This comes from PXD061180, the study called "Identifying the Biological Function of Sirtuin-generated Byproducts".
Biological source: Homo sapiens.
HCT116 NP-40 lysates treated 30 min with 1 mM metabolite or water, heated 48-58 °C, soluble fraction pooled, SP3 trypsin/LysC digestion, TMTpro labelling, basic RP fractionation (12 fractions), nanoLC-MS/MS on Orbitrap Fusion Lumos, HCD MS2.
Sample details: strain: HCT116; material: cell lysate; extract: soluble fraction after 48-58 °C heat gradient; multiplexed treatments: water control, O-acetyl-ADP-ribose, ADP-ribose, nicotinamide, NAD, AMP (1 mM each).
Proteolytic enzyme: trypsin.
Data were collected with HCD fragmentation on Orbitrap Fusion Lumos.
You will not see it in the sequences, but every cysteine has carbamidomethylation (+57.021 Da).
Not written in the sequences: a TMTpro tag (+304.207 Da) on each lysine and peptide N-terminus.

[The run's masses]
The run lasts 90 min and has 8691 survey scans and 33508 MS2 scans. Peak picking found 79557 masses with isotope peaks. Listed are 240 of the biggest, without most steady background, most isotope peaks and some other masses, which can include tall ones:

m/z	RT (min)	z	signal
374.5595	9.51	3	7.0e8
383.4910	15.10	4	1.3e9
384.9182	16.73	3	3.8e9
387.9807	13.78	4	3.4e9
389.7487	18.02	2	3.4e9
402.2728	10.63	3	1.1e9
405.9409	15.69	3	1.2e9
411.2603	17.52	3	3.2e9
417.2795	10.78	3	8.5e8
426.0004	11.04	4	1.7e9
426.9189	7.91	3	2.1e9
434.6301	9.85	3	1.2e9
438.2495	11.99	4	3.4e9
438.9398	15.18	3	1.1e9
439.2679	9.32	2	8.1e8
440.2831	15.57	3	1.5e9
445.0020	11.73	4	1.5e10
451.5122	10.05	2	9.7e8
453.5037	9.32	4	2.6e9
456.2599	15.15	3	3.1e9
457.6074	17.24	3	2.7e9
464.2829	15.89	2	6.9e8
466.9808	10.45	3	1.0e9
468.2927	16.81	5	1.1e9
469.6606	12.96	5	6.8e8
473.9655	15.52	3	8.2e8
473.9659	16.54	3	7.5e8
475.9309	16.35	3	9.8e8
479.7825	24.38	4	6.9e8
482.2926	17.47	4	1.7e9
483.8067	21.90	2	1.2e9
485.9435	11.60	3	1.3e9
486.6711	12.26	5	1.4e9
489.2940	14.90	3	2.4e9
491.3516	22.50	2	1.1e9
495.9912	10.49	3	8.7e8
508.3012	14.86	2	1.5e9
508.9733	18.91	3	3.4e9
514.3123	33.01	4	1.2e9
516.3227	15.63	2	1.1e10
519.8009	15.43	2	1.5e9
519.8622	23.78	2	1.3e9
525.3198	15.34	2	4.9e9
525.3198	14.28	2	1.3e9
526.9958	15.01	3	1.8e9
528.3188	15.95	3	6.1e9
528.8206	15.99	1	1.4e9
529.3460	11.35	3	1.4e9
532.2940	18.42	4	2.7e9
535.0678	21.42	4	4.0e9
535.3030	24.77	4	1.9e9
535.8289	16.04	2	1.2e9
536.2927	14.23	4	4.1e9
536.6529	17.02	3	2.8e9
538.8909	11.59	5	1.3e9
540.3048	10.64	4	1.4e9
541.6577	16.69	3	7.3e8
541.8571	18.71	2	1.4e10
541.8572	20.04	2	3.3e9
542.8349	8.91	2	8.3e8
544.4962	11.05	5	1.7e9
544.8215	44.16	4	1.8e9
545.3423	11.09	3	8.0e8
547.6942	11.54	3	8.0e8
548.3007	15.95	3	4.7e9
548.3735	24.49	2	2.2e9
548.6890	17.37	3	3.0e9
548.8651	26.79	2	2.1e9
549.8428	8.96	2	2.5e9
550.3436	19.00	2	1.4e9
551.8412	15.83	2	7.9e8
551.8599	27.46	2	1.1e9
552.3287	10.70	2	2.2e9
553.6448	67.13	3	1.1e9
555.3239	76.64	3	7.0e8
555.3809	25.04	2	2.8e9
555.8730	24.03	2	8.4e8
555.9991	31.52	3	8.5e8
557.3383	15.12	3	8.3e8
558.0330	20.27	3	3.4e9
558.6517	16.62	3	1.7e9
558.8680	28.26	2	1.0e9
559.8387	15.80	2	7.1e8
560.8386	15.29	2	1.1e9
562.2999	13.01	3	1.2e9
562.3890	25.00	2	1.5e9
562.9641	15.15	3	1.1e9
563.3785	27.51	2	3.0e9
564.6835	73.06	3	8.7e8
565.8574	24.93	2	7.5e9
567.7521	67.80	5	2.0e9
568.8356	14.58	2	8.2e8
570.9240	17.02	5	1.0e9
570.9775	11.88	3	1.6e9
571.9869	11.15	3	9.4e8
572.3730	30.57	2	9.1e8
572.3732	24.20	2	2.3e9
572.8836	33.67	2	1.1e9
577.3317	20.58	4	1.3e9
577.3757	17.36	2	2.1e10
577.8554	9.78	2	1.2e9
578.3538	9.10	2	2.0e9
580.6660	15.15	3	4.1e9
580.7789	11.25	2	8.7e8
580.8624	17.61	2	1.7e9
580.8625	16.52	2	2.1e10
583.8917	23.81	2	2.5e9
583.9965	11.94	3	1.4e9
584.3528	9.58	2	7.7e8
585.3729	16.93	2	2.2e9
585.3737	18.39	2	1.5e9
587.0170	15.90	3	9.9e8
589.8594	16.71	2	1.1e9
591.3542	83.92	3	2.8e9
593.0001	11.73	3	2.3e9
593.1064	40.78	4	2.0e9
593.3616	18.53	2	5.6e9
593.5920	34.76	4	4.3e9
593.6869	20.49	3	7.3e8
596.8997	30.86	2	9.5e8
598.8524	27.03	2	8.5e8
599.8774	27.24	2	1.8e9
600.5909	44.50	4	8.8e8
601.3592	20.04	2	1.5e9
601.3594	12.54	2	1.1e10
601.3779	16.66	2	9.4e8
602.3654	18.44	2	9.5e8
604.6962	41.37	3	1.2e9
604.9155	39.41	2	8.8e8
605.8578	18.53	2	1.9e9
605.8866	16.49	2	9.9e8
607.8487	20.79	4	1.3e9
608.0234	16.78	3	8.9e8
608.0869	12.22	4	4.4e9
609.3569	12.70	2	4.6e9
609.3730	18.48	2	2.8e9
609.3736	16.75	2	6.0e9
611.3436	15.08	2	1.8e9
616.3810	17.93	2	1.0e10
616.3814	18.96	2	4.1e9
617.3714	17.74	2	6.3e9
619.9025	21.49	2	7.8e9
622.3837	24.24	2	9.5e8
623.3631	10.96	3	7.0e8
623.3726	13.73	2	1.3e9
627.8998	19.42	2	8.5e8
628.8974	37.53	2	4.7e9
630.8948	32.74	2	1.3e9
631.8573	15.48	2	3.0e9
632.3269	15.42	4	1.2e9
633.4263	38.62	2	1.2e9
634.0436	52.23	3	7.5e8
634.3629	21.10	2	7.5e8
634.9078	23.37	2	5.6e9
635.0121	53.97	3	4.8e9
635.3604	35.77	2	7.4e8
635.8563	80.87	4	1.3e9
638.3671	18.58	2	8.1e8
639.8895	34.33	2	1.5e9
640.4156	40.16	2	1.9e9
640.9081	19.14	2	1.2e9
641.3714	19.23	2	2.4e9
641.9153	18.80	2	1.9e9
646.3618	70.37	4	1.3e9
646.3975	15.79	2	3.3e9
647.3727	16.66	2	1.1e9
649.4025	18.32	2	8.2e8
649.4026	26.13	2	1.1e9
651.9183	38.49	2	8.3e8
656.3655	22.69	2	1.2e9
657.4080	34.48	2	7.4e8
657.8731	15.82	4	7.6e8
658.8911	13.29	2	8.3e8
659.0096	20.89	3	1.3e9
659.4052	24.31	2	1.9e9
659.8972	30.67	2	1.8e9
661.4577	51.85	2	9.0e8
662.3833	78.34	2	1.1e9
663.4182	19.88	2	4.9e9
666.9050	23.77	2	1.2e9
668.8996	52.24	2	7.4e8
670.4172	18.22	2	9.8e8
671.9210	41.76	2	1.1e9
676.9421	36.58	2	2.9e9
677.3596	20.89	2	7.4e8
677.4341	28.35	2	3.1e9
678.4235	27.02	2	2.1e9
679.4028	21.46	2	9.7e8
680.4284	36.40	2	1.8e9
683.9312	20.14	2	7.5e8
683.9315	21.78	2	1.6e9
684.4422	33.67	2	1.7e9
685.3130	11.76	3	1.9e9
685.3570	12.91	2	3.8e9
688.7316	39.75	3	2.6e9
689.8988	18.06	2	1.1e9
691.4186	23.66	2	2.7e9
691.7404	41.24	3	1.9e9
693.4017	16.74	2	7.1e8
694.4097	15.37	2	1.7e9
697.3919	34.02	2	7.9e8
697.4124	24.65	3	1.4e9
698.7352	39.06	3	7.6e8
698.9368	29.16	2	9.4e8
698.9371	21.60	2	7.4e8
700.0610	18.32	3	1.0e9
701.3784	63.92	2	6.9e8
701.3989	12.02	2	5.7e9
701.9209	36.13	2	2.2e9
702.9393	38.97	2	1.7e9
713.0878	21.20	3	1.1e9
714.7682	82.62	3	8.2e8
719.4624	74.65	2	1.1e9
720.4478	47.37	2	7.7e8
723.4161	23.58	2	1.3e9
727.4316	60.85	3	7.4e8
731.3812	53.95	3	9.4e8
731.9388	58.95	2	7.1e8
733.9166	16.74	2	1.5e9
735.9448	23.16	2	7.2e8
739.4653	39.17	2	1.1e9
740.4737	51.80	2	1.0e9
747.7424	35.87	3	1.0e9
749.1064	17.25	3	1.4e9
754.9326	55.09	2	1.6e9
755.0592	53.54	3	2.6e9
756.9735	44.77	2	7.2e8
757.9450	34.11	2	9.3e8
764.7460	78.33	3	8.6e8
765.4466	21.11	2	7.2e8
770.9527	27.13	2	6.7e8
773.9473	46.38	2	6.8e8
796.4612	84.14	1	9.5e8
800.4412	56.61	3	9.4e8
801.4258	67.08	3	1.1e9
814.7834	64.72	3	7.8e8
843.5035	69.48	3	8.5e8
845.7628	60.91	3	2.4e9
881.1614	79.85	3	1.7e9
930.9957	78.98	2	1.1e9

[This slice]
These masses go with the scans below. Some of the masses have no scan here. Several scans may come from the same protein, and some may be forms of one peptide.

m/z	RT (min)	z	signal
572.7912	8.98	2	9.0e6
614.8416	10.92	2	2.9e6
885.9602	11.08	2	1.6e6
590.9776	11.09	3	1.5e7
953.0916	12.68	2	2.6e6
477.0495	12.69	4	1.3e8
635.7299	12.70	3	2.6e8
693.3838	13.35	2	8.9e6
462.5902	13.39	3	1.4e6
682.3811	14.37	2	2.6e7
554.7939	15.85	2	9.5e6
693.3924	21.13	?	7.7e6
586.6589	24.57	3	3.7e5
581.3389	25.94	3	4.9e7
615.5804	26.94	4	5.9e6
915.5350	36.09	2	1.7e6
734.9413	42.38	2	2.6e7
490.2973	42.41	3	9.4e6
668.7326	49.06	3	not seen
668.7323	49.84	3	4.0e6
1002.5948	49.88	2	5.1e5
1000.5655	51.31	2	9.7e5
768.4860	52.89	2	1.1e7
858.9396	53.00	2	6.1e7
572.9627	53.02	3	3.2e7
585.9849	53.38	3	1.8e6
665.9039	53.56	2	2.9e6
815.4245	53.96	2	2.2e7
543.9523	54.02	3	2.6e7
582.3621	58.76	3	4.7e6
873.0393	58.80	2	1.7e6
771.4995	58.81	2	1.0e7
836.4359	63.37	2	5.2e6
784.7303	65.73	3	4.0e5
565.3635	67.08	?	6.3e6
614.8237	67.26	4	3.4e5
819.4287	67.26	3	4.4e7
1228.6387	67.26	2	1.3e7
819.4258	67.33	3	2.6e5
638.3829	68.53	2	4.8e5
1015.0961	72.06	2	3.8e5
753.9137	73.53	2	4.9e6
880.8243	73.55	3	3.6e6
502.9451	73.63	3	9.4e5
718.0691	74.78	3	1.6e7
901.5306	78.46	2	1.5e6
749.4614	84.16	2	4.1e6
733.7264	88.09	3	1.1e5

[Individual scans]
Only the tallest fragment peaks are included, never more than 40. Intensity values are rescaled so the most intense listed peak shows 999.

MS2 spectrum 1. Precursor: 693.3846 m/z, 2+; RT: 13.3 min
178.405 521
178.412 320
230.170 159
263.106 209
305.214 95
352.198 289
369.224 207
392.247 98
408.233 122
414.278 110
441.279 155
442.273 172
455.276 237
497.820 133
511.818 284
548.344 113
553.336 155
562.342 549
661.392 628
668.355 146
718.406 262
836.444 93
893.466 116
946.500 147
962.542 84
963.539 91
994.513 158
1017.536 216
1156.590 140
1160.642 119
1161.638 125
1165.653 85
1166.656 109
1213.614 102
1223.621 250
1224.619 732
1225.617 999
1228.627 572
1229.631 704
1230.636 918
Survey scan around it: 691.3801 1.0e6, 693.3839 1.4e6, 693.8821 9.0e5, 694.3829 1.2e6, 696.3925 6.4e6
Candidate: STGPAPMAPPR [90%]
Protein: Transcription intermediary factor 1-beta (TRIM28, Q13263)
Ions assigned: 305.214 intact tag, 352.198 y3-NH3+, 369.224 y3+, 392.247 b1+, 668.355 y6+, 718.406 b5+, 836.444 y8+, 893.466 y9+, 946.500 b7+, 994.513 y10+, 1017.536 b8+

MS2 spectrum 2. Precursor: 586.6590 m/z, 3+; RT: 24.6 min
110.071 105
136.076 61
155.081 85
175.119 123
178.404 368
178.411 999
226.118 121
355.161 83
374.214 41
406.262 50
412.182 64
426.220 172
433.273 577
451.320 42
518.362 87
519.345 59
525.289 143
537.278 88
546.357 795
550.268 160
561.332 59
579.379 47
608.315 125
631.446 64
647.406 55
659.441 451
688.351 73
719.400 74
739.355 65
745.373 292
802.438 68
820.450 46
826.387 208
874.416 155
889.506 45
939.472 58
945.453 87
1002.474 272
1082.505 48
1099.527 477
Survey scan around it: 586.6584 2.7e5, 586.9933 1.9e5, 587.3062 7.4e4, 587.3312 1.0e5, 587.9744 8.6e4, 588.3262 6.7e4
Candidate: QLLPGAEGYVGGHR [99%]
Protein: Testis-expressed protein 2 (TEX2, Q8IWB9)
Ions assigned: 110.071 Imm-H, 136.076 Imm-Y, 155.081 int PG, 175.119 y1+, 226.118 int PGA, 355.161 int PGAE, 412.182 int PGAEG, 426.220 y4+, 433.273 b1+, 518.362 a2+, 525.289 y5+, 546.357 b2+, 550.268 y11++, 631.446 a3+, 659.441 b3+, 688.351 y6+, 745.373 y7+, 874.416 y8+, 945.453 y9+, 1002.474 y10+, 1082.505 y11-NH3+, 1099.527 y11+

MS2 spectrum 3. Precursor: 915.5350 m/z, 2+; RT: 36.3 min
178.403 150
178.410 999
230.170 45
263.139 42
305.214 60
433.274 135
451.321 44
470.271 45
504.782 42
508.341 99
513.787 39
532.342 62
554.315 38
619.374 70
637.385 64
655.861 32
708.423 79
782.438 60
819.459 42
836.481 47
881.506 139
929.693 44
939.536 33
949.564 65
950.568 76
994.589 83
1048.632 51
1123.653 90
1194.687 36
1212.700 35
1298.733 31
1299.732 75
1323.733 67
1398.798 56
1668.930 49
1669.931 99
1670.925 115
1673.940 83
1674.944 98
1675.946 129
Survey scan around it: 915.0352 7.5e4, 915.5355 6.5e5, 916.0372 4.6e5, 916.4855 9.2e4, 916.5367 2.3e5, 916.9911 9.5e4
Candidate: QVSYVIQAEGK [99%]
Protein: Disintegrin and metalloproteinase domain-containing protein 9 (ADAM9, Q13443)
Ions assigned: 305.214 intact tag, 433.274 b1+, 451.321 y1+, 508.341 y2+, 532.342 b2+, 619.374 b3+, 637.385 y3+, 708.423 y4+, 782.438 b4+, 819.459 y5-NH3+, 836.481 y5+, 881.506 b5+, 949.564 y6+, 950.568 y6+ isotope, 994.589 b6+, 1048.632 y7+, 1298.733 y9+

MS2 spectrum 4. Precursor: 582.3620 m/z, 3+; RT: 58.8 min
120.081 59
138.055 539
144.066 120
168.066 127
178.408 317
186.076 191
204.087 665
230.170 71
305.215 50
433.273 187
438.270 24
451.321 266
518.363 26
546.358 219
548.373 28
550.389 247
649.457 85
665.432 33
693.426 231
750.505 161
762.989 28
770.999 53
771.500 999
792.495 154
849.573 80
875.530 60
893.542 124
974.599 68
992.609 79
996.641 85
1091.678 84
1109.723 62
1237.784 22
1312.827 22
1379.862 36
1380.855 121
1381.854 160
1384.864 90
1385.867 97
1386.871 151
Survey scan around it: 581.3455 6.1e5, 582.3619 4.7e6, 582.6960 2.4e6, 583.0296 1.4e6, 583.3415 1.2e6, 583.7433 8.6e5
Candidate: QLFVT[+203.0794]VVK [90%]
Protein: Ankyrin repeat domain-containing protein 17 (ANKRD17, O75179)
Ions assigned: 120.081 Imm-F, 138.055 HexNAc fragment oxonium, 144.066 HexNAc fragment oxonium, 168.066 HexNAc-2H2O oxonium, 186.076 HexNAc-H2O oxonium, 204.087 HexNAc oxonium, 305.215 intact tag, 433.273 b1+, 451.321 y1+, 518.363 a2+, 546.358 b2+, 550.389 y2+, 649.457 y3+, 665.432 a3+, 693.426 b3+, 750.505 y4+, 771.500 Y0++, 792.495 b4+, 849.573 y5+, 875.530 b5-H2O+, 893.542 b5+, 974.599 b6-H2O+, 992.609 b6+, 996.641 y6+, 1091.678 b7+, 1109.723 y7+

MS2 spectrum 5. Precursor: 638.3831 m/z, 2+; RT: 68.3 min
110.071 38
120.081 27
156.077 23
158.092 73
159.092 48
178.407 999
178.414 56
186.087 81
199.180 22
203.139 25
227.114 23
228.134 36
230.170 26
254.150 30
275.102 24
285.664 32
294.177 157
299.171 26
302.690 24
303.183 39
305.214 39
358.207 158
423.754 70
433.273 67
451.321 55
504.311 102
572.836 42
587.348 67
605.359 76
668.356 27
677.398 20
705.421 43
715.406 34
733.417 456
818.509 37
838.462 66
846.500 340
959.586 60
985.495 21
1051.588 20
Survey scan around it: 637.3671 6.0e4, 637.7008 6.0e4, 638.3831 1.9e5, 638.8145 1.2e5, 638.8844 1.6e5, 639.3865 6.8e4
Candidate: QATQLINAL [99%]
Protein: Ankyrin repeat domain-containing protein 17 (ANKRD17, O75179)
Ions assigned: 203.139 y2+, 299.171 y3-H2O+, 305.214 intact tag, 433.273 b1+, 504.311 b2+, 587.348 b3-H2O+, 605.359 b3+, 705.421 a4+, 715.406 b4-H2O+, 733.417 b4+, 818.509 a5+, 846.500 b5+, 959.586 b6+

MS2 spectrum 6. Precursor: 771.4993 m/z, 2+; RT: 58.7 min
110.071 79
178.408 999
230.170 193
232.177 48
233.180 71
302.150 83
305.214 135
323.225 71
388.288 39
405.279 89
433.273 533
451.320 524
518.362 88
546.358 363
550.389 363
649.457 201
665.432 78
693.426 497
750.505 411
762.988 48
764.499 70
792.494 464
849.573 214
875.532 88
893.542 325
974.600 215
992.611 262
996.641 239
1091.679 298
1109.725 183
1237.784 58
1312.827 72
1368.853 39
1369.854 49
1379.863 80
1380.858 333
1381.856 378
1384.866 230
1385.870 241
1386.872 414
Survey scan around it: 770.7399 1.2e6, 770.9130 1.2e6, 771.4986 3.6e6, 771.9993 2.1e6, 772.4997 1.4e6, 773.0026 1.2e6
Candidate: QLFVTVVK [99%]
Protein: Ankyrin repeat domain-containing protein 17 (ANKRD17, O75179)
Ions assigned: 305.214 intact tag, 405.279 a1+, 433.273 b1+, 451.320 y1+, 518.362 a2+, 546.358 b2+, 550.389 y2+, 649.457 y3+, 665.432 a3+, 693.426 b3+, 750.505 y4+, 762.988 precursor-NH3++, 764.499 a4+, 792.494 b4+, 849.573 y5+, 875.532 b5-H2O+, 893.542 b5+, 974.600 b6-H2O+, 992.611 b6+, 996.641 y6+, 1091.679 b7+, 1109.725 y7+

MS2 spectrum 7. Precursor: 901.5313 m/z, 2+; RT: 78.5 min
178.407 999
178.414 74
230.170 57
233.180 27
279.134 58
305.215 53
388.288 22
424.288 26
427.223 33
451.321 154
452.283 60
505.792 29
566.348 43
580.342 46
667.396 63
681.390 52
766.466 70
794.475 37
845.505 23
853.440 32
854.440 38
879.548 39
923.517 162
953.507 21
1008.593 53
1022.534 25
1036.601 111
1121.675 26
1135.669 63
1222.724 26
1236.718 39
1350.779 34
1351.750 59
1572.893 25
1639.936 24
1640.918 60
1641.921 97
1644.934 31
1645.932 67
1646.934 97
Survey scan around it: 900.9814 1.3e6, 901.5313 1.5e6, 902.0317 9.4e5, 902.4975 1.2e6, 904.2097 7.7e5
Candidate: FGATLEIVTDK [99%]
Protein: Eukaryotic peptide chain release factor subunit 1 (ETF1, P62495)
Ions assigned: 305.215 intact tag, 424.288 a1+, 451.321 y1+, 452.283 b1+, 566.348 y2+, 580.342 b3+, 667.396 y3+, 681.390 b4+, 766.466 y4+, 794.475 b5+, 879.548 y5+, 923.517 b6+, 1008.593 y6+, 1036.601 b7+, 1121.675 y7+, 1135.669 b8+, 1222.724 y8+, 1236.718 b9+, 1350.779 y10+, 1351.750 b10+

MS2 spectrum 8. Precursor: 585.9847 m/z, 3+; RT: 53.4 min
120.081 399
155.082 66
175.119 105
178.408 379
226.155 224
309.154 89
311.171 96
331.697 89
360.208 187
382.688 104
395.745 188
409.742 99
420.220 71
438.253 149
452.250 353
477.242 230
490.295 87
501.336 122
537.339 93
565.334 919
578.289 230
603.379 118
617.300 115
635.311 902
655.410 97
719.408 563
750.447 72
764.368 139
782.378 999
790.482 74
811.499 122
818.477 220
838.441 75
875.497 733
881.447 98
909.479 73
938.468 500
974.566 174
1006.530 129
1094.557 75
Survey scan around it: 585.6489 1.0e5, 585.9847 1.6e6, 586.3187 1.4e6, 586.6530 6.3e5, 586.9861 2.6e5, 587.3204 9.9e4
Candidate: M[+15.9949]LPGVGVFGTGSSAR [99%]
Protein: Glucose-fructose oxidoreductase domain-containing protein 2 (GFOD2, Q3B7J2)
Ions assigned: 120.081 Imm-F, 155.082 int PG, 175.119 y1+, 309.154 y7-H2O++, 311.171 int PGVG, 382.688 y8-H2O++, 420.220 y4+, 452.250 b1+, 477.242 y5+, 501.336 b2-CH4SO+, 537.339 a2+, 565.334 b2+, 578.289 y6+, 617.300 y7-H2O+, 635.311 y7+, 655.410 b4-CH4SO+, 719.408 b4+, 764.368 y8-H2O+, 782.378 y8+, 790.482 a5+, 811.499 b6-CH4SO+, 818.477 b5+, 875.497 b6+, 881.447 y9+, 938.468 y10+, 974.566 b7+, 1094.557 y12+

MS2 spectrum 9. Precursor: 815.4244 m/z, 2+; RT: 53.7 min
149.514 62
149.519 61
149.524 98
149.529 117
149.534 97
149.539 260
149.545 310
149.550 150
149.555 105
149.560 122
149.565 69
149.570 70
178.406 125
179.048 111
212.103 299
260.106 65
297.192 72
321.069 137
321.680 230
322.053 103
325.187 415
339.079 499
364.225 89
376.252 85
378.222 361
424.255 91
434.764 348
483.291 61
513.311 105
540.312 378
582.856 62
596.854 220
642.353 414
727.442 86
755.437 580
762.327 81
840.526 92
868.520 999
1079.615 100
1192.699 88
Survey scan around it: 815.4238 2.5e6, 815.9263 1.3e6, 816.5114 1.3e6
Candidate: AHEILPNLVCC [99%]
Protein: T-complex protein 1 subunit theta (CCT8, P50990)
Ions assigned: 179.048 y1+, 212.103 int PN, 260.106 int VC, 321.069 y2-H2O+, 325.187 int LPN, 339.079 y2+, 376.252 b1+, 424.255 int PNLV, 434.764 b5++, 483.291 b6++, 513.311 b2+, 540.312 b7++, 596.854 b8++, 642.353 b3+, 727.442 a4+, 755.437 b4+, 762.327 y6+, 840.526 a5+, 868.520 b5+, 1079.615 b7+, 1192.699 b8+

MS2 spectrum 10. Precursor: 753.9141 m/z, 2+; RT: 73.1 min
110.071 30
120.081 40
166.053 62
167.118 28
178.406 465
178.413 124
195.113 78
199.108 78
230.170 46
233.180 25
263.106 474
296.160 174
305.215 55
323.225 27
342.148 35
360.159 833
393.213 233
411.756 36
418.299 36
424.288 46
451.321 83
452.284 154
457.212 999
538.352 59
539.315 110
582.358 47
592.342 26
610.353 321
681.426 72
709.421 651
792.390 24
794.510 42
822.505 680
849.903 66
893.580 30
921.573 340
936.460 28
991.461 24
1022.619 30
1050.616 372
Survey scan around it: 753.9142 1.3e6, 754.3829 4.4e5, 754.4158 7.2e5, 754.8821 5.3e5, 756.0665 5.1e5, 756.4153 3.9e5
Candidate: FSAVLVEPPPM[+15.9949] [99%]
Protein: Transcription intermediary factor 1-beta (TRIM28, Q13263)
Ions assigned: 120.081 Imm-F, 166.053 y1+, 167.118 int PP-CO, 195.113 int PP, 199.108 y2-CH4SO+, 263.106 y2+, 296.160 y3-CH4SO+, 305.215 intact tag, 342.148 y3-H2O+, 360.159 y3+, 393.213 y4-CH4SO+, 424.288 a1+, 452.284 b1+, 457.212 y4+, 539.315 b2+, 582.358 a3+, 592.342 b3-H2O+, 610.353 b3+, 681.426 a4+, 709.421 b4+, 794.510 a5+, 822.505 b5+, 893.580 a6+, 921.573 b6+, 1022.619 a7+, 1050.616 b7+

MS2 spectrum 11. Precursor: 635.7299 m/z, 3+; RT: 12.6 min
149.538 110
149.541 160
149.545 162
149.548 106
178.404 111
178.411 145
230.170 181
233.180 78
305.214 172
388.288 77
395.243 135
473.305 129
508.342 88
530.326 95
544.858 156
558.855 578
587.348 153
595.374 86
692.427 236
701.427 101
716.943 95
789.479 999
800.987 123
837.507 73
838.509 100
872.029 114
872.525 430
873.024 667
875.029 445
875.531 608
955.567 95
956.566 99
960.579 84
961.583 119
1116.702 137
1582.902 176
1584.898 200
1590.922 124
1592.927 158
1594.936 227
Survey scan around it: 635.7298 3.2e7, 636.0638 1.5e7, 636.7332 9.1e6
Candidate: PAGGPKPPSGK [99%]
Protein: T-complex protein 1 subunit theta (CCT8, P50990)
Ions assigned: 305.214 intact tag, 395.243 y5++, 473.305 b2+, 508.342 y2+, 530.326 b3+, 558.855 b6++, 587.348 b4+, 595.374 y3+, 692.427 y4+, 716.943 y9++, 789.479 y5+, 1116.702 b6+

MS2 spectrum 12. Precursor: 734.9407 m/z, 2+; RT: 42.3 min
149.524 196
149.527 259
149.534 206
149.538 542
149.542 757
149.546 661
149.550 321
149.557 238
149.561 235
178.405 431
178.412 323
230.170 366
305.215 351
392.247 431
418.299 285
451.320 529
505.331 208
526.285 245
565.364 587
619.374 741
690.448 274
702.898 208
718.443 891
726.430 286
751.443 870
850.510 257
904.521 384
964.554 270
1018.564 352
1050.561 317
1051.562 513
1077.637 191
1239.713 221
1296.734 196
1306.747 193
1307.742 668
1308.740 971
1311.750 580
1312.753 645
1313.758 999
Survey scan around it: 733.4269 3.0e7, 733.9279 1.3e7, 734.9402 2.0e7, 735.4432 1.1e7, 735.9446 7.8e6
Candidate: SLNVWNK [99%]
Protein: Mitochondrial protein C2orf69 (C2orf69, Q8N8R5)
Ions assigned: 305.215 intact tag, 392.247 b1+, 451.320 y1+, 505.331 b2+, 565.364 y2+, 619.374 b3+, 690.448 a4+, 718.443 b4+, 726.430 precursor-NH3++, 751.443 y3+, 850.510 y4+, 904.521 b5+, 964.554 y5+, 1018.564 b6+, 1077.637 y6+

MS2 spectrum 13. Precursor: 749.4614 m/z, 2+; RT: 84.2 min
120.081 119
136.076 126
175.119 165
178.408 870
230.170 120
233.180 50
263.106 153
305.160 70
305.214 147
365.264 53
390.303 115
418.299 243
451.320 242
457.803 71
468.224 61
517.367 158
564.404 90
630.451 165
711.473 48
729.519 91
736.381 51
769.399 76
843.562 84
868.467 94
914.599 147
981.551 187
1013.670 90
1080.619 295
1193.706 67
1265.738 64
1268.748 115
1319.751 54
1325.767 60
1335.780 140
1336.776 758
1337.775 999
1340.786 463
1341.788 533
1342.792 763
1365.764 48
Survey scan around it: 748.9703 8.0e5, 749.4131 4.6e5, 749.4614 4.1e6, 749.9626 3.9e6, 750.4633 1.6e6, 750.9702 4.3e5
Candidate: LVLVNAVYFR [99%]
Protein: Serpin B6 (SERPINB6, P35237)
Ions assigned: 120.081 Imm-F, 136.076 Imm-Y, 175.119 y1+, 305.160 y2-NH3+, 305.214 intact tag, 390.303 a1+, 418.299 b1+, 468.224 y3-NH3+, 517.367 b2+, 630.451 b3+, 729.519 b4+, 769.399 y6+, 843.562 b5+, 868.467 y7+, 914.599 b6+, 981.551 y8+, 1013.670 b7+, 1080.619 y9+

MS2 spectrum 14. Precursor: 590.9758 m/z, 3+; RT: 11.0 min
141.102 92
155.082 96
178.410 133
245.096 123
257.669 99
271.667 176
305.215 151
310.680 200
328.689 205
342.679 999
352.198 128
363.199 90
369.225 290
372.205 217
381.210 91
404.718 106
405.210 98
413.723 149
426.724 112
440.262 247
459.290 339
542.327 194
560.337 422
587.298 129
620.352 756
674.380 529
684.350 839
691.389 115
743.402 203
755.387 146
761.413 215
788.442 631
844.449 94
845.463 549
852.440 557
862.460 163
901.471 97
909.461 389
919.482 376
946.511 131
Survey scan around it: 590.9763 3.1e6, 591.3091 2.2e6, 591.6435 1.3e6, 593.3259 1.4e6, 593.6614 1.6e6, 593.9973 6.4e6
Candidate: PGTNSTGPAPM[+15.9949]APPR [98%]
Protein: Transcription intermediary factor 1-beta (TRIM28, Q13263)
Ions assigned: 155.082 int GP, 245.096 int PM[+15.9949], 305.215 intact tag, 310.680 y6-CH4SO++, 342.679 y6++, 352.198 y3-NH3+, 369.225 y3+, 426.724 y8++, 440.262 y4+, 459.290 b2+, 542.327 b3-H2O+, 560.337 b3+, 587.298 y5+, 620.352 y6-CH4SO+, 674.380 b4+, 684.350 y6+, 691.389 y7-CH4SO+, 743.402 b5-H2O+, 755.387 y7+, 761.413 b5+, 788.442 y8-CH4SO+, 844.449 b6-H2O+, 845.463 y9-CH4SO+, 852.440 y8+, 862.460 b6+, 901.471 b7-H2O+, 909.461 y9+, 919.482 b7+, 946.511 y10-CH4SO+

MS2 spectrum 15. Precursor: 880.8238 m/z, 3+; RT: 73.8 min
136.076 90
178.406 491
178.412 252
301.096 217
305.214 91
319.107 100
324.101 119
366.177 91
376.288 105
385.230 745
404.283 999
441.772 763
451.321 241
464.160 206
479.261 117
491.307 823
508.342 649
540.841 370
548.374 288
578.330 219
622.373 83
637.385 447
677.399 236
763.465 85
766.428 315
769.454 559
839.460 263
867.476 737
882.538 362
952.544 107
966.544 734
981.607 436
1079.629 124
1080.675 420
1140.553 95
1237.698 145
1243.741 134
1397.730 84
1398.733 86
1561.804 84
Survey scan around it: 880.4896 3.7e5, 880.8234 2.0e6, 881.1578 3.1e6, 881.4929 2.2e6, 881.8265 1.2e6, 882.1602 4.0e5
Candidate: VPPNGLVVYCGTIVTEEGK [99%]
Protein: Eukaryotic peptide chain release factor subunit 1 (ETF1, P62495)
Ions assigned: 136.076 Imm-Y, 301.096 int CGT-H2O, 305.214 intact tag, 319.107 int CGT, 324.101 int YC, 366.177 int PPNG, 376.288 a1+, 404.283 b1+, 451.321 y1+, 479.261 int PPNGL, 508.342 y2+, 578.330 int PPNGLV, 637.385 y3+, 766.428 y4+, 769.454 b5+, 867.476 y5+, 882.538 b6+, 966.544 y6+, 981.607 b7+, 1079.629 y7+, 1080.675 b8+, 1237.698 y9+, 1243.741 b9+, 1397.730 y10+, 1398.733 y10+ isotope

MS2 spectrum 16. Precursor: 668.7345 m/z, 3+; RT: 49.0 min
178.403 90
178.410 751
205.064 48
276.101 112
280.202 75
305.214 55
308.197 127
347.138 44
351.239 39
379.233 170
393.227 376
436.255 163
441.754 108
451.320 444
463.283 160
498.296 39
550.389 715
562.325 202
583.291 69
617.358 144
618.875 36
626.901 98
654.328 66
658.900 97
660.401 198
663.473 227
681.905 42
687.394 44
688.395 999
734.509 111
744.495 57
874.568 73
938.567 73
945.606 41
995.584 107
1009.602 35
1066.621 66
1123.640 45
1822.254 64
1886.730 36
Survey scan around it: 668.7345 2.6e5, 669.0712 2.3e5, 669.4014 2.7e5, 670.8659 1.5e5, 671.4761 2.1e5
Candidate: GTPGAPPLAGM[+15.9949]AIVK [99%]
Protein: Transcription intermediary factor 1-beta (TRIM28, Q13263)
Ions assigned: 205.064 int GM[+15.9949], 276.101 int AGM[+15.9949], 305.214 intact tag, 308.197 int PPL, 347.138 int AGM[+15.9949]A, 379.233 int APPL, 436.255 int PPLAG, 451.320 y1+, 463.283 b2+, 550.389 y2+, 583.291 int PPLAGM[+15.9949], 617.358 b4+, 626.901 y10-CH4SO++, 658.900 y10++, 660.401 a5+, 663.473 y3+, 688.395 b5+, 734.509 y4+, 874.568 y6-CH4SO+, 938.567 y6+, 945.606 y7-CH4SO+, 995.584 b8+, 1009.602 y7+, 1066.621 b9+, 1123.640 b10+

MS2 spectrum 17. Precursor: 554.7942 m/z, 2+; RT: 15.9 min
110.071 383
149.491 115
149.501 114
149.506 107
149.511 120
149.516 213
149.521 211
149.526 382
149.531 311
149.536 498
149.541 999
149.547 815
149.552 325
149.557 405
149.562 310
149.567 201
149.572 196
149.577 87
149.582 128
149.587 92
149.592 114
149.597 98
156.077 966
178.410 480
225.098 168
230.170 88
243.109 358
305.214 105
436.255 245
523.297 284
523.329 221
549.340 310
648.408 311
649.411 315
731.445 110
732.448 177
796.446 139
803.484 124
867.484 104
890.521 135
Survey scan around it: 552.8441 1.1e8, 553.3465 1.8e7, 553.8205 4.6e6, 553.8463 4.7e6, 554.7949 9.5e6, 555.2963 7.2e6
Candidate: MIVM[+15.9949]ASH [98%]
Protein: T-complex protein 1 subunit theta (CCT8, P50990)
Ions assigned: 110.071 Imm-H, 156.077 y1+, 225.098 y2-H2O+, 243.109 y2+, 305.214 intact tag, 436.255 b1+, 549.340 b2+, 648.408 b3+, 731.445 b4-CH4SO+

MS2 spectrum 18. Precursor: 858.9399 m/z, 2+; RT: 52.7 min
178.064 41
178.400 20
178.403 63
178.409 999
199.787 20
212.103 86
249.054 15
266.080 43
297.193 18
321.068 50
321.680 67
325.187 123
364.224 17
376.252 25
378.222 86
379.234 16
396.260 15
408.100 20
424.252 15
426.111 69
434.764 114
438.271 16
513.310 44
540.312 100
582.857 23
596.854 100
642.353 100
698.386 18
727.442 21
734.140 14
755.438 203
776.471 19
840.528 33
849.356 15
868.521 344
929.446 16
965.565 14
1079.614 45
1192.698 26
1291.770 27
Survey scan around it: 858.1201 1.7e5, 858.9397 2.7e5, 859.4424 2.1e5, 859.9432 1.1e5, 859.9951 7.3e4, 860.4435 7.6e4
Compared with scan 9, this peptide measures about 87.03 Da heavier. Shared peaks include that scan's b2+, b3+, b4+, b5+, b7+, b7++, b8+ and b8++. Shifted by that mass: scan 9's y1+ to 266.080 (y2+ here), y2+ to 426.111 (y3+ here), y6+ to 849.356 (y7+ here).
Candidate: AHEILPNLVCCS [99%]
Protein: T-complex protein 1 subunit theta (CCT8, P50990)
Ions assigned: 266.080 y2+, 325.187 int LPN, 376.252 b1+, 408.100 y3-H2O+, 424.252 int PNLV, 426.111 y3+, 438.271 int ILPN, 513.310 b2+, 540.312 b7++, 596.854 b8++, 642.353 b3+, 727.442 a4+, 755.438 b4+, 840.528 a5+, 849.356 y7+, 868.521 b5+, 965.565 b6+, 1079.614 b7+, 1192.698 b8+, 1291.770 b9+

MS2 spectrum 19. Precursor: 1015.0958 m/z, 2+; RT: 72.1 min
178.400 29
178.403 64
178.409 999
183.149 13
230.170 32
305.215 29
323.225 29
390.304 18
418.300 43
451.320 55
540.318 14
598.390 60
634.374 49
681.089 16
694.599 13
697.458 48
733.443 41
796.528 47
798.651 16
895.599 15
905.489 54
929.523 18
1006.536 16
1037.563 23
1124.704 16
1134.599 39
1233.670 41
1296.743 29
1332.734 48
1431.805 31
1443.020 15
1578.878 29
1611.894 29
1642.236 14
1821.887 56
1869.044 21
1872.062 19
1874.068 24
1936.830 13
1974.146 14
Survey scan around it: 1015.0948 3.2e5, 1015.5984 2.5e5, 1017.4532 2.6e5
Candidate: LSEVGDTQVVVFK [99%]
Protein: T-complex protein 1 subunit theta (CCT8, P50990)
Ions assigned: 305.215 intact tag, 390.304 a1+, 418.300 b1+, 451.320 y1+, 598.390 y2+, 634.374 b3+, 697.458 y3+, 733.443 b4+, 796.528 y4+, 895.599 y5+, 905.489 b6+, 1006.536 b7+, 1124.704 y7+, 1134.599 b8+, 1233.670 b9+, 1296.743 y9+, 1332.734 b10+, 1431.805 b11+, 1578.878 b12+, 1611.894 y12+

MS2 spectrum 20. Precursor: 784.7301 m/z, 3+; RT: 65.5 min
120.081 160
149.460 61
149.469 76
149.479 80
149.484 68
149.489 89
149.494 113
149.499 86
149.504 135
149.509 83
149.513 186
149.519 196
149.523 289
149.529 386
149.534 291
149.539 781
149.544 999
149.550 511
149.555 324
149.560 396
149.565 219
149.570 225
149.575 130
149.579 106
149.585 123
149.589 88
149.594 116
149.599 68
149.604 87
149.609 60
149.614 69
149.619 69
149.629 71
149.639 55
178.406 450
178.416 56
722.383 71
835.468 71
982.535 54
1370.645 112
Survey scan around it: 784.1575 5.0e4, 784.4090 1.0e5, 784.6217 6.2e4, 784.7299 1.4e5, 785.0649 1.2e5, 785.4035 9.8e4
Candidate: ACVSIFPDSGHFNVDNIR [45%] or other [55%]
Protein: T-complex protein 1 subunit theta (CCT8, P50990), if the peptide is right
Ions assigned: 120.081 Imm-F, 722.383 b4+, 835.468 b5+, 982.535 b6+, 1370.645 y12+

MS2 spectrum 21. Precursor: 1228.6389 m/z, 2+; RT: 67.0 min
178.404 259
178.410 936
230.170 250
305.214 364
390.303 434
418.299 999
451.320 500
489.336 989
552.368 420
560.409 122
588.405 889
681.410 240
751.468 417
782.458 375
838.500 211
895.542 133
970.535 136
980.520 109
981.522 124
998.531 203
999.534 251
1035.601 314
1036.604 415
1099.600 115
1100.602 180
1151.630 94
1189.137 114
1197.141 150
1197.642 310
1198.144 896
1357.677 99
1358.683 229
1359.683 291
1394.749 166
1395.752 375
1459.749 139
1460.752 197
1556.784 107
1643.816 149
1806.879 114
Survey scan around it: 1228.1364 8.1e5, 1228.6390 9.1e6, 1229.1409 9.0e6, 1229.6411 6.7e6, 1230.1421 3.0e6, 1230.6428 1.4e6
Candidate: IAVYSCPFDGM[+15.9949]ITETK [99%]
Protein: T-complex protein 1 subunit theta (CCT8, P50990)
Ions assigned: 305.214 intact tag, 390.303 a1+, 418.299 b1+, 451.320 y1+, 489.336 b2+, 552.368 y2+, 560.409 a3+, 588.405 b3+, 681.410 y3+, 751.468 b4+, 782.458 y4+, 838.500 b5+, 895.542 y5+, 970.535 a6+, 980.520 b6-H2O+, 981.522 b6-H2O+ isotope, 998.531 b6+, 999.534 b6+ isotope, 1035.601 y7-CH4SO+, 1099.600 y7+, 1357.677 b9+, 1394.749 y10-CH4SO+

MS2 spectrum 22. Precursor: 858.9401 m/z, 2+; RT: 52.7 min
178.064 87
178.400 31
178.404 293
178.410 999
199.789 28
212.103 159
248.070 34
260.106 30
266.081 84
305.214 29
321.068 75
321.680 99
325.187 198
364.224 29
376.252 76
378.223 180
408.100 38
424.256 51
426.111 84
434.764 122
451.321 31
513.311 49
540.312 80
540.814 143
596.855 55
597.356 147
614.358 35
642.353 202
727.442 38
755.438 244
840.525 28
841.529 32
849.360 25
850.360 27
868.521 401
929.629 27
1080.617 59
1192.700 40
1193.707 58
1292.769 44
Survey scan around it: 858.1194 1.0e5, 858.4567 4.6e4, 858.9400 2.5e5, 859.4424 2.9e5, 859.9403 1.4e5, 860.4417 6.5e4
Same precursor as scan 18 and at about the same time. Recurring here: that scan's b4+, b5+, b7++, b8+, b8++, y2+, y3+ and y7+.
Candidate: AHEILPNLVCCS [99%]
Protein: T-complex protein 1 subunit theta (CCT8, P50990)
Ions assigned: 248.070 y2-H2O+, 266.081 y2+, 305.214 intact tag, 325.187 int LPN, 376.252 b1+, 408.100 y3-H2O+, 424.256 int PNLV, 426.111 y3+, 513.311 b2+, 540.312 b7++, 596.855 b8++, 614.358 a3+, 642.353 b3+, 727.442 a4+, 755.438 b4+, 840.525 a5+, 849.360 y7+, 850.360 y7+ isotope, 868.521 b5+, 1192.700 b8+, 1193.707 b8+ isotope

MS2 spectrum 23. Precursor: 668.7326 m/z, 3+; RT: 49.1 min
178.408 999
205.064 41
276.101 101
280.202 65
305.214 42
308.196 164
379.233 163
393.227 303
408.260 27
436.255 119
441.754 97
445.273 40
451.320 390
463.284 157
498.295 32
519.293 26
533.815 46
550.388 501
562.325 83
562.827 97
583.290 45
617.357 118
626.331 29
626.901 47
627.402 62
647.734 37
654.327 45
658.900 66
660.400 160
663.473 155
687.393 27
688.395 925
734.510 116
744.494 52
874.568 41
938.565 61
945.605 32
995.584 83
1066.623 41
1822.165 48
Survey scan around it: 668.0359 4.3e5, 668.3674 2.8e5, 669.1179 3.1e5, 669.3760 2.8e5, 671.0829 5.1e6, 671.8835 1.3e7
The same precursor as scan 16 and at about the same time. Shared peaks include scan 16's b8+, b9+, y1+, y2+, y3+, y4+, y6+ and y10++.
Candidate: GTPGAPPLAGM[+15.9949]AIVK [99%]
Protein: Transcription intermediary factor 1-beta (TRIM28, Q13263)
Ions assigned: 205.064 int GM[+15.9949], 276.101 int AGM[+15.9949], 305.214 intact tag, 308.196 int PPL, 379.233 int APPL, 436.255 int PPLAG, 445.273 b2-H2O+, 451.320 y1+, 463.284 b2+, 550.388 y2+, 583.290 int PPLAGM[+15.9949], 617.357 b4+, 626.901 y10-CH4SO++, 627.402 y10-CH4SO++ isotope, 658.900 y10++, 660.400 a5+, 663.473 y3+, 688.395 b5+, 734.510 y4+, 874.568 y6-CH4SO+, 938.565 y6+, 945.605 y7-CH4SO+, 995.584 b8+, 1066.623 b9+

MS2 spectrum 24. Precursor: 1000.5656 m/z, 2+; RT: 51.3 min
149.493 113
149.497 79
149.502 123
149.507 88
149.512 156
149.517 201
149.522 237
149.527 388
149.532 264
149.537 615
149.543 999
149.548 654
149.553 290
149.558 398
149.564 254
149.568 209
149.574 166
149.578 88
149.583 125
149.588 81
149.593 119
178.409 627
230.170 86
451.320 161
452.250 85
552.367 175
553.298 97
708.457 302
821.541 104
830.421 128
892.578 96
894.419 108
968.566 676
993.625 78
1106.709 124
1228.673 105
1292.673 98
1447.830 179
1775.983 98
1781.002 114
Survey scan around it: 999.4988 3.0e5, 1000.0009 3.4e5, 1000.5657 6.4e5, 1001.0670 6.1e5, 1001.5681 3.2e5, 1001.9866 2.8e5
Candidate: M[+15.9949]TPEDLTAIGVTK [99%]
Protein: Caskin-1 (CASKIN1, Q8WXD9) (or a close relative)
Ions assigned: 451.320 y1+, 452.250 b1+, 552.367 y2+, 553.298 b2+, 708.457 y4+, 821.541 y5+, 830.421 b5-CH4SO+, 892.578 y6+, 894.419 b5+, 968.566 precursor-CH4SO++, 993.625 y7+, 1106.709 y8+, 1228.673 b9-CH4SO+, 1292.673 b9+, 1447.830 y11+

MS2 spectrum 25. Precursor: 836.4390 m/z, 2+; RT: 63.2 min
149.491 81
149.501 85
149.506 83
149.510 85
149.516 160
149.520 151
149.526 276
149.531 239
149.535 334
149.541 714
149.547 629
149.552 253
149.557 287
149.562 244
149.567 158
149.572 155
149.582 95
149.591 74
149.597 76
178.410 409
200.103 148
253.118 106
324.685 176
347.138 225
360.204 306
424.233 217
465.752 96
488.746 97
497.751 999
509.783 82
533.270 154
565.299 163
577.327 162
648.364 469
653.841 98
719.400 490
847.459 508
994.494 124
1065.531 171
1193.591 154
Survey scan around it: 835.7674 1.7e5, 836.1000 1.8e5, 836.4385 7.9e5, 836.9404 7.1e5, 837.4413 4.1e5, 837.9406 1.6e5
Candidate: GNTAAQM[+15.9949]AQILSF [99%]
Protein: Serpin B6 (SERPINB6, P35237)
Ions assigned: 253.118 y2+, 347.138 int AQM[+15.9949], 577.327 b3+, 648.364 b4+, 719.400 b5+, 847.459 b6+, 994.494 b7+, 1065.531 b8+, 1193.591 b9+

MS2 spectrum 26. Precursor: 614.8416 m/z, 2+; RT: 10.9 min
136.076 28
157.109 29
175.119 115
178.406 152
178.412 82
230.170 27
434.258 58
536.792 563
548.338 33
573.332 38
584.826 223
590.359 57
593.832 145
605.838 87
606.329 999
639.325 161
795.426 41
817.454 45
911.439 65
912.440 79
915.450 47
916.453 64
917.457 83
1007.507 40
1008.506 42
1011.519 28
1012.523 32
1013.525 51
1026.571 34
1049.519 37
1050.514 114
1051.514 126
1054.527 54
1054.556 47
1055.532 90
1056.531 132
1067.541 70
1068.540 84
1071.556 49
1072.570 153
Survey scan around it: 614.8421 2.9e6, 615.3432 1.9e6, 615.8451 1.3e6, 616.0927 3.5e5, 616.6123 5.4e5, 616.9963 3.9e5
Candidate: ERPFYGR [80%] or other [20%]
Protein: Nucleoside diphosphate kinase 3 (NME3, Q13232), if the peptide is right
Ions assigned: 136.076 Imm-Y, 157.109 y1-H2O+, 175.119 y1+, 434.258 b1+, 573.332 b2-NH3+, 590.359 b2+, 605.838 precursor-H2O++, 606.329 precursor-NH3++, 639.325 y5+, 795.426 y6+, 817.454 b4-NH3+, 1026.571 a6+, 1054.556 b6+

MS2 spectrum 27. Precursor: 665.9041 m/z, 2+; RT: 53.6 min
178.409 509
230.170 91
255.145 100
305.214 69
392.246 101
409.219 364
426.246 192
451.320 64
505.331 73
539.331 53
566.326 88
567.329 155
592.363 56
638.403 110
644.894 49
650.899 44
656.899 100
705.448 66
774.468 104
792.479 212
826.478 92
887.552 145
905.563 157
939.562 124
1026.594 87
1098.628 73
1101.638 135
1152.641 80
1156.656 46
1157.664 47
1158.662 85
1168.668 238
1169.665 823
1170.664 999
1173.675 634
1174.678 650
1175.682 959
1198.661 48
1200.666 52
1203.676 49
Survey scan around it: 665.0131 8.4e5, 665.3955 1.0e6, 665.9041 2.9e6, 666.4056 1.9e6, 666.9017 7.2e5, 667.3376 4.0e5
Candidate: SLSLSLPGPR [99%]
Protein: 3',5'-cyclic-AMP phosphodiesterase 4A (PDE4A, P27815)
Ions assigned: 255.145 y2-NH3+, 305.214 intact tag, 392.246 b1+, 409.219 y4-NH3+, 426.246 y4+, 505.331 b2+, 539.331 y5+, 592.363 b3+, 656.899 precursor-H2O++, 705.448 b4+, 774.468 b5-H2O+, 792.479 b5+, 826.478 y8+, 887.552 b6-H2O+, 905.563 b6+, 939.562 y9+

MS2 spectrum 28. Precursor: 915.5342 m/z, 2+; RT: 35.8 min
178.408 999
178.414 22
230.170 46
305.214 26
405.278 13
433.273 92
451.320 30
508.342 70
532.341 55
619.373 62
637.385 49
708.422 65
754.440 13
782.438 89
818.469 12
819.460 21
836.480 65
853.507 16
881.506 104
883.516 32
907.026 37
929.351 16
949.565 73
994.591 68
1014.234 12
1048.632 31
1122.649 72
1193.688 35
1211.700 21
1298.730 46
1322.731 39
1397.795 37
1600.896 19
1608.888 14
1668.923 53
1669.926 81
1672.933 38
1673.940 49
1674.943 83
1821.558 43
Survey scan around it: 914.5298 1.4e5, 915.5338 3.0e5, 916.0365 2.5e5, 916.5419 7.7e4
Same precursor as scan 3 and at about the same time. Shared peaks include scan 3's y1+, y2+, y3+, y4+, y5+, y6+, y7+ and y9+.
Candidate: QVSYVIQAEGK [99%]
Protein: Disintegrin and metalloproteinase domain-containing protein 9 (ADAM9, Q13443)
Ions assigned: 305.214 intact tag, 405.278 a1+, 433.273 b1+, 451.320 y1+, 508.342 y2+, 532.341 b2+, 619.373 b3+, 637.385 y3+, 708.422 y4+, 754.440 a4+, 782.438 b4+, 818.469 y5-H2O+, 819.460 y5-NH3+, 836.480 y5+, 853.507 a5+, 881.506 b5+, 907.026 precursor-NH3++, 949.565 y6+, 994.591 b6+, 1048.632 y7+, 1122.649 b7+, 1193.688 b8+, 1211.700 y8+, 1298.730 y9+, 1322.731 b9+, 1397.795 y10+

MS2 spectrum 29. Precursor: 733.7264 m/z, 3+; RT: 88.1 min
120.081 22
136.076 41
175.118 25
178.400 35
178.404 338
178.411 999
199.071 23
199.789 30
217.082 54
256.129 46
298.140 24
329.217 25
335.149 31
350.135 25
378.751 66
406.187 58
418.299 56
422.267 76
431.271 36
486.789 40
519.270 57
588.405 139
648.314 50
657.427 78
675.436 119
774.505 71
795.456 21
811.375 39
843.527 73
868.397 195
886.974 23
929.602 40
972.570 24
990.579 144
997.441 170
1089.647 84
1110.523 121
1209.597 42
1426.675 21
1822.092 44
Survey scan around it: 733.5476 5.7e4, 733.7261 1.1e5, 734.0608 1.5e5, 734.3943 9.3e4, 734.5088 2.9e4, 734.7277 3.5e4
Candidate: IGLSVSEVIEGYEIACR [99%]
Protein: T-complex protein 1 subunit theta (CCT8, P50990)
Ions assigned: 136.076 Imm-Y, 175.118 y1+, 199.071 int SE-H2O, 217.082 int SE, 335.149 y2+, 350.135 int EGY, 406.187 y3+, 418.299 b1+, 519.270 y4+, 588.405 b3+, 648.314 y5+, 657.427 b4-H2O+, 675.436 b4+, 774.505 b5+, 811.375 y6+, 843.527 b6-H2O+, 868.397 y7+, 972.570 b7-H2O+, 990.579 b7+, 997.441 y8+, 1089.647 b8+, 1110.523 y9+, 1209.597 y10+

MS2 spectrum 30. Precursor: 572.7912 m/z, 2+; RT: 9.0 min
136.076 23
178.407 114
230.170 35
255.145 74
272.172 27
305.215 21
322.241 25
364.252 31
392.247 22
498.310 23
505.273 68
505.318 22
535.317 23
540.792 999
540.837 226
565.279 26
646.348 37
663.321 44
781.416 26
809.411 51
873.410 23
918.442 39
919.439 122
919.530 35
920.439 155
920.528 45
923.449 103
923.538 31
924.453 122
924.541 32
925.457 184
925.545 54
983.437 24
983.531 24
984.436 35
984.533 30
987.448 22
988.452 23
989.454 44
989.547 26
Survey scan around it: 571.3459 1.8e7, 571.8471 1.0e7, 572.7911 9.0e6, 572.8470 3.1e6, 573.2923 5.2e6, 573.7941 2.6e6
Candidate: SM[+15.9949]NGYPR [25%] or other [75%]
Protein: DnaJ homolog subfamily B member 4 (DNAJB4, Q9UDY4), if the peptide is right
Ions assigned: 136.076 Imm-Y, 255.145 y2-NH3+, 272.172 y2+, 305.215 intact tag, 364.252 a1+, 392.247 b1+, 540.792 precursor-CH4SO++, 646.348 b4-CH4SO+, 809.411 b5-CH4SO+, 873.410 b5+

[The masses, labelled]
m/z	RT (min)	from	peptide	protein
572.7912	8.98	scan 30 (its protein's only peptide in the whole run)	SM[+15.9949]NGYPR (only a guess)	DNAJB4, if the peptide is right (rests on one peptide)
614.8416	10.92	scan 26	ERPFYGR (uncertain)	NME3, if the peptide is right
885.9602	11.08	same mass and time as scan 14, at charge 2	PGTNSTGPAPM[+15.9949]APPR	TRIM28
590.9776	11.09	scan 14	PGTNSTGPAPM[+15.9949]APPR	TRIM28
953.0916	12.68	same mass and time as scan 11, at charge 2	PAGGPKPPSGK	CCT8
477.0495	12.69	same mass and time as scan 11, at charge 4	PAGGPKPPSGK	CCT8
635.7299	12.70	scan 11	PAGGPKPPSGK	CCT8
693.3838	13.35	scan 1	STGPAPMAPPR	TRIM28
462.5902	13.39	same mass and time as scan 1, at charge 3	STGPAPMAPPR	TRIM28
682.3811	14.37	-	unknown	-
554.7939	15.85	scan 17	MIVM[+15.9949]ASH	CCT8
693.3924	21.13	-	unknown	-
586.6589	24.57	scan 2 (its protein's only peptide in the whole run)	QLLPGAEGYVGGHR	TEX2 (rests on one peptide)
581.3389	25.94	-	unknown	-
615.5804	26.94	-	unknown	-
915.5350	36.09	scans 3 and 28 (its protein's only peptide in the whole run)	QVSYVIQAEGK	ADAM9 (rests on one peptide)
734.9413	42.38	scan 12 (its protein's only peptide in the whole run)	SLNVWNK	C2orf69 (rests on one peptide)
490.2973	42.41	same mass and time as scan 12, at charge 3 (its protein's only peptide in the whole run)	SLNVWNK	C2orf69 (rests on one peptide)
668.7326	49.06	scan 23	GTPGAPPLAGM[+15.9949]AIVK	TRIM28
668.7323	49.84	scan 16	GTPGAPPLAGM[+15.9949]AIVK	TRIM28
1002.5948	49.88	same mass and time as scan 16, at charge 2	GTPGAPPLAGM[+15.9949]AIVK	TRIM28
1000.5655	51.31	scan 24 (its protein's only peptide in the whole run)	M[+15.9949]TPEDLTAIGVTK	CASKIN1 (or a close relative) (rests on one peptide)
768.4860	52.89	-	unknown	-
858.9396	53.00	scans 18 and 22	AHEILPNLVCCS	CCT8
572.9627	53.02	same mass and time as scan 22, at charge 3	AHEILPNLVCCS	CCT8
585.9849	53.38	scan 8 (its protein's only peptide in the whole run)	M[+15.9949]LPGVGVFGTGSSAR	GFOD2 (rests on one peptide)
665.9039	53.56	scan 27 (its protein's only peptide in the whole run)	SLSLSLPGPR	PDE4A (rests on one peptide)
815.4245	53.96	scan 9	AHEILPNLVCC	CCT8
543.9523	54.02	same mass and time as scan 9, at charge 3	AHEILPNLVCC	CCT8
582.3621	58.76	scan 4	QLFVT[+203.0794]VVK	ANKRD17
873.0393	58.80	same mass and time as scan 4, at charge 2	QLFVT[+203.0794]VVK	ANKRD17
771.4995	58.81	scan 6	QLFVTVVK	ANKRD17
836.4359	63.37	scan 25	GNTAAQM[+15.9949]AQILSF	SERPINB6
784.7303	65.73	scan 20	ACVSIFPDSGHFNVDNIR (only a guess)	CCT8, if the peptide is right
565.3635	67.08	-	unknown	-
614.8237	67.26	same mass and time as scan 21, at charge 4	IAVYSCPFDGM[+15.9949]ITETK	CCT8
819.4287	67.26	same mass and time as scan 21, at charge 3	IAVYSCPFDGM[+15.9949]ITETK	CCT8
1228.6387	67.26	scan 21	IAVYSCPFDGM[+15.9949]ITETK	CCT8
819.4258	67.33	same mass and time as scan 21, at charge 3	IAVYSCPFDGM[+15.9949]ITETK	CCT8
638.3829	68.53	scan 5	QATQLINAL	ANKRD17
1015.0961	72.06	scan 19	LSEVGDTQVVVFK	CCT8
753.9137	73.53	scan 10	FSAVLVEPPPM[+15.9949]	TRIM28
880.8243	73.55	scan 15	VPPNGLVVYCGTIVTEEGK	ETF1
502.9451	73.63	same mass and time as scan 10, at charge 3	FSAVLVEPPPM[+15.9949]	TRIM28
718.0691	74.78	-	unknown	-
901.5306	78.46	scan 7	FGATLEIVTDK	ETF1
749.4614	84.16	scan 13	LVLVNAVYFR	SERPINB6
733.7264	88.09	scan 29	IGLSVSEVIEGYEIACR	CCT8

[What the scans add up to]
- Scans 1, 10, 14, 16 and 23: 4 peptides of Transcription intermediary factor 1-beta (TRIM28, Q13263). These scans cover residues 413-427, 540-554 and 805-815 of its 835 residues.
- Scans 4, 5 and 6: 2 peptides of Ankyrin repeat domain-containing protein 17 (ANKRD17, O75179). These scans cover residues 1784-1792 and 1997-2004 of its 2603 residues.
- Scans 7 and 15: 2 peptides of Eukaryotic peptide chain release factor subunit 1 (ETF1, P62495). These scans cover residues 88-106 and 385-395 of its 437 residues.
- Scans 9, 11, 17, 18, 19, 21, 22 and 29: 7 peptides of T-complex protein 1 subunit theta (CCT8, P50990). These scans cover residues 85-91, 121-137, 139-150, 239-254, 352-364 and 529-539 of its 548 residues. Scan 20 may belong here too.
- Scans 13 and 25: 2 peptides of Serpin B6 (SERPINB6, P35237). These scans cover residues 47-59 and 161-170 of its 376 residues.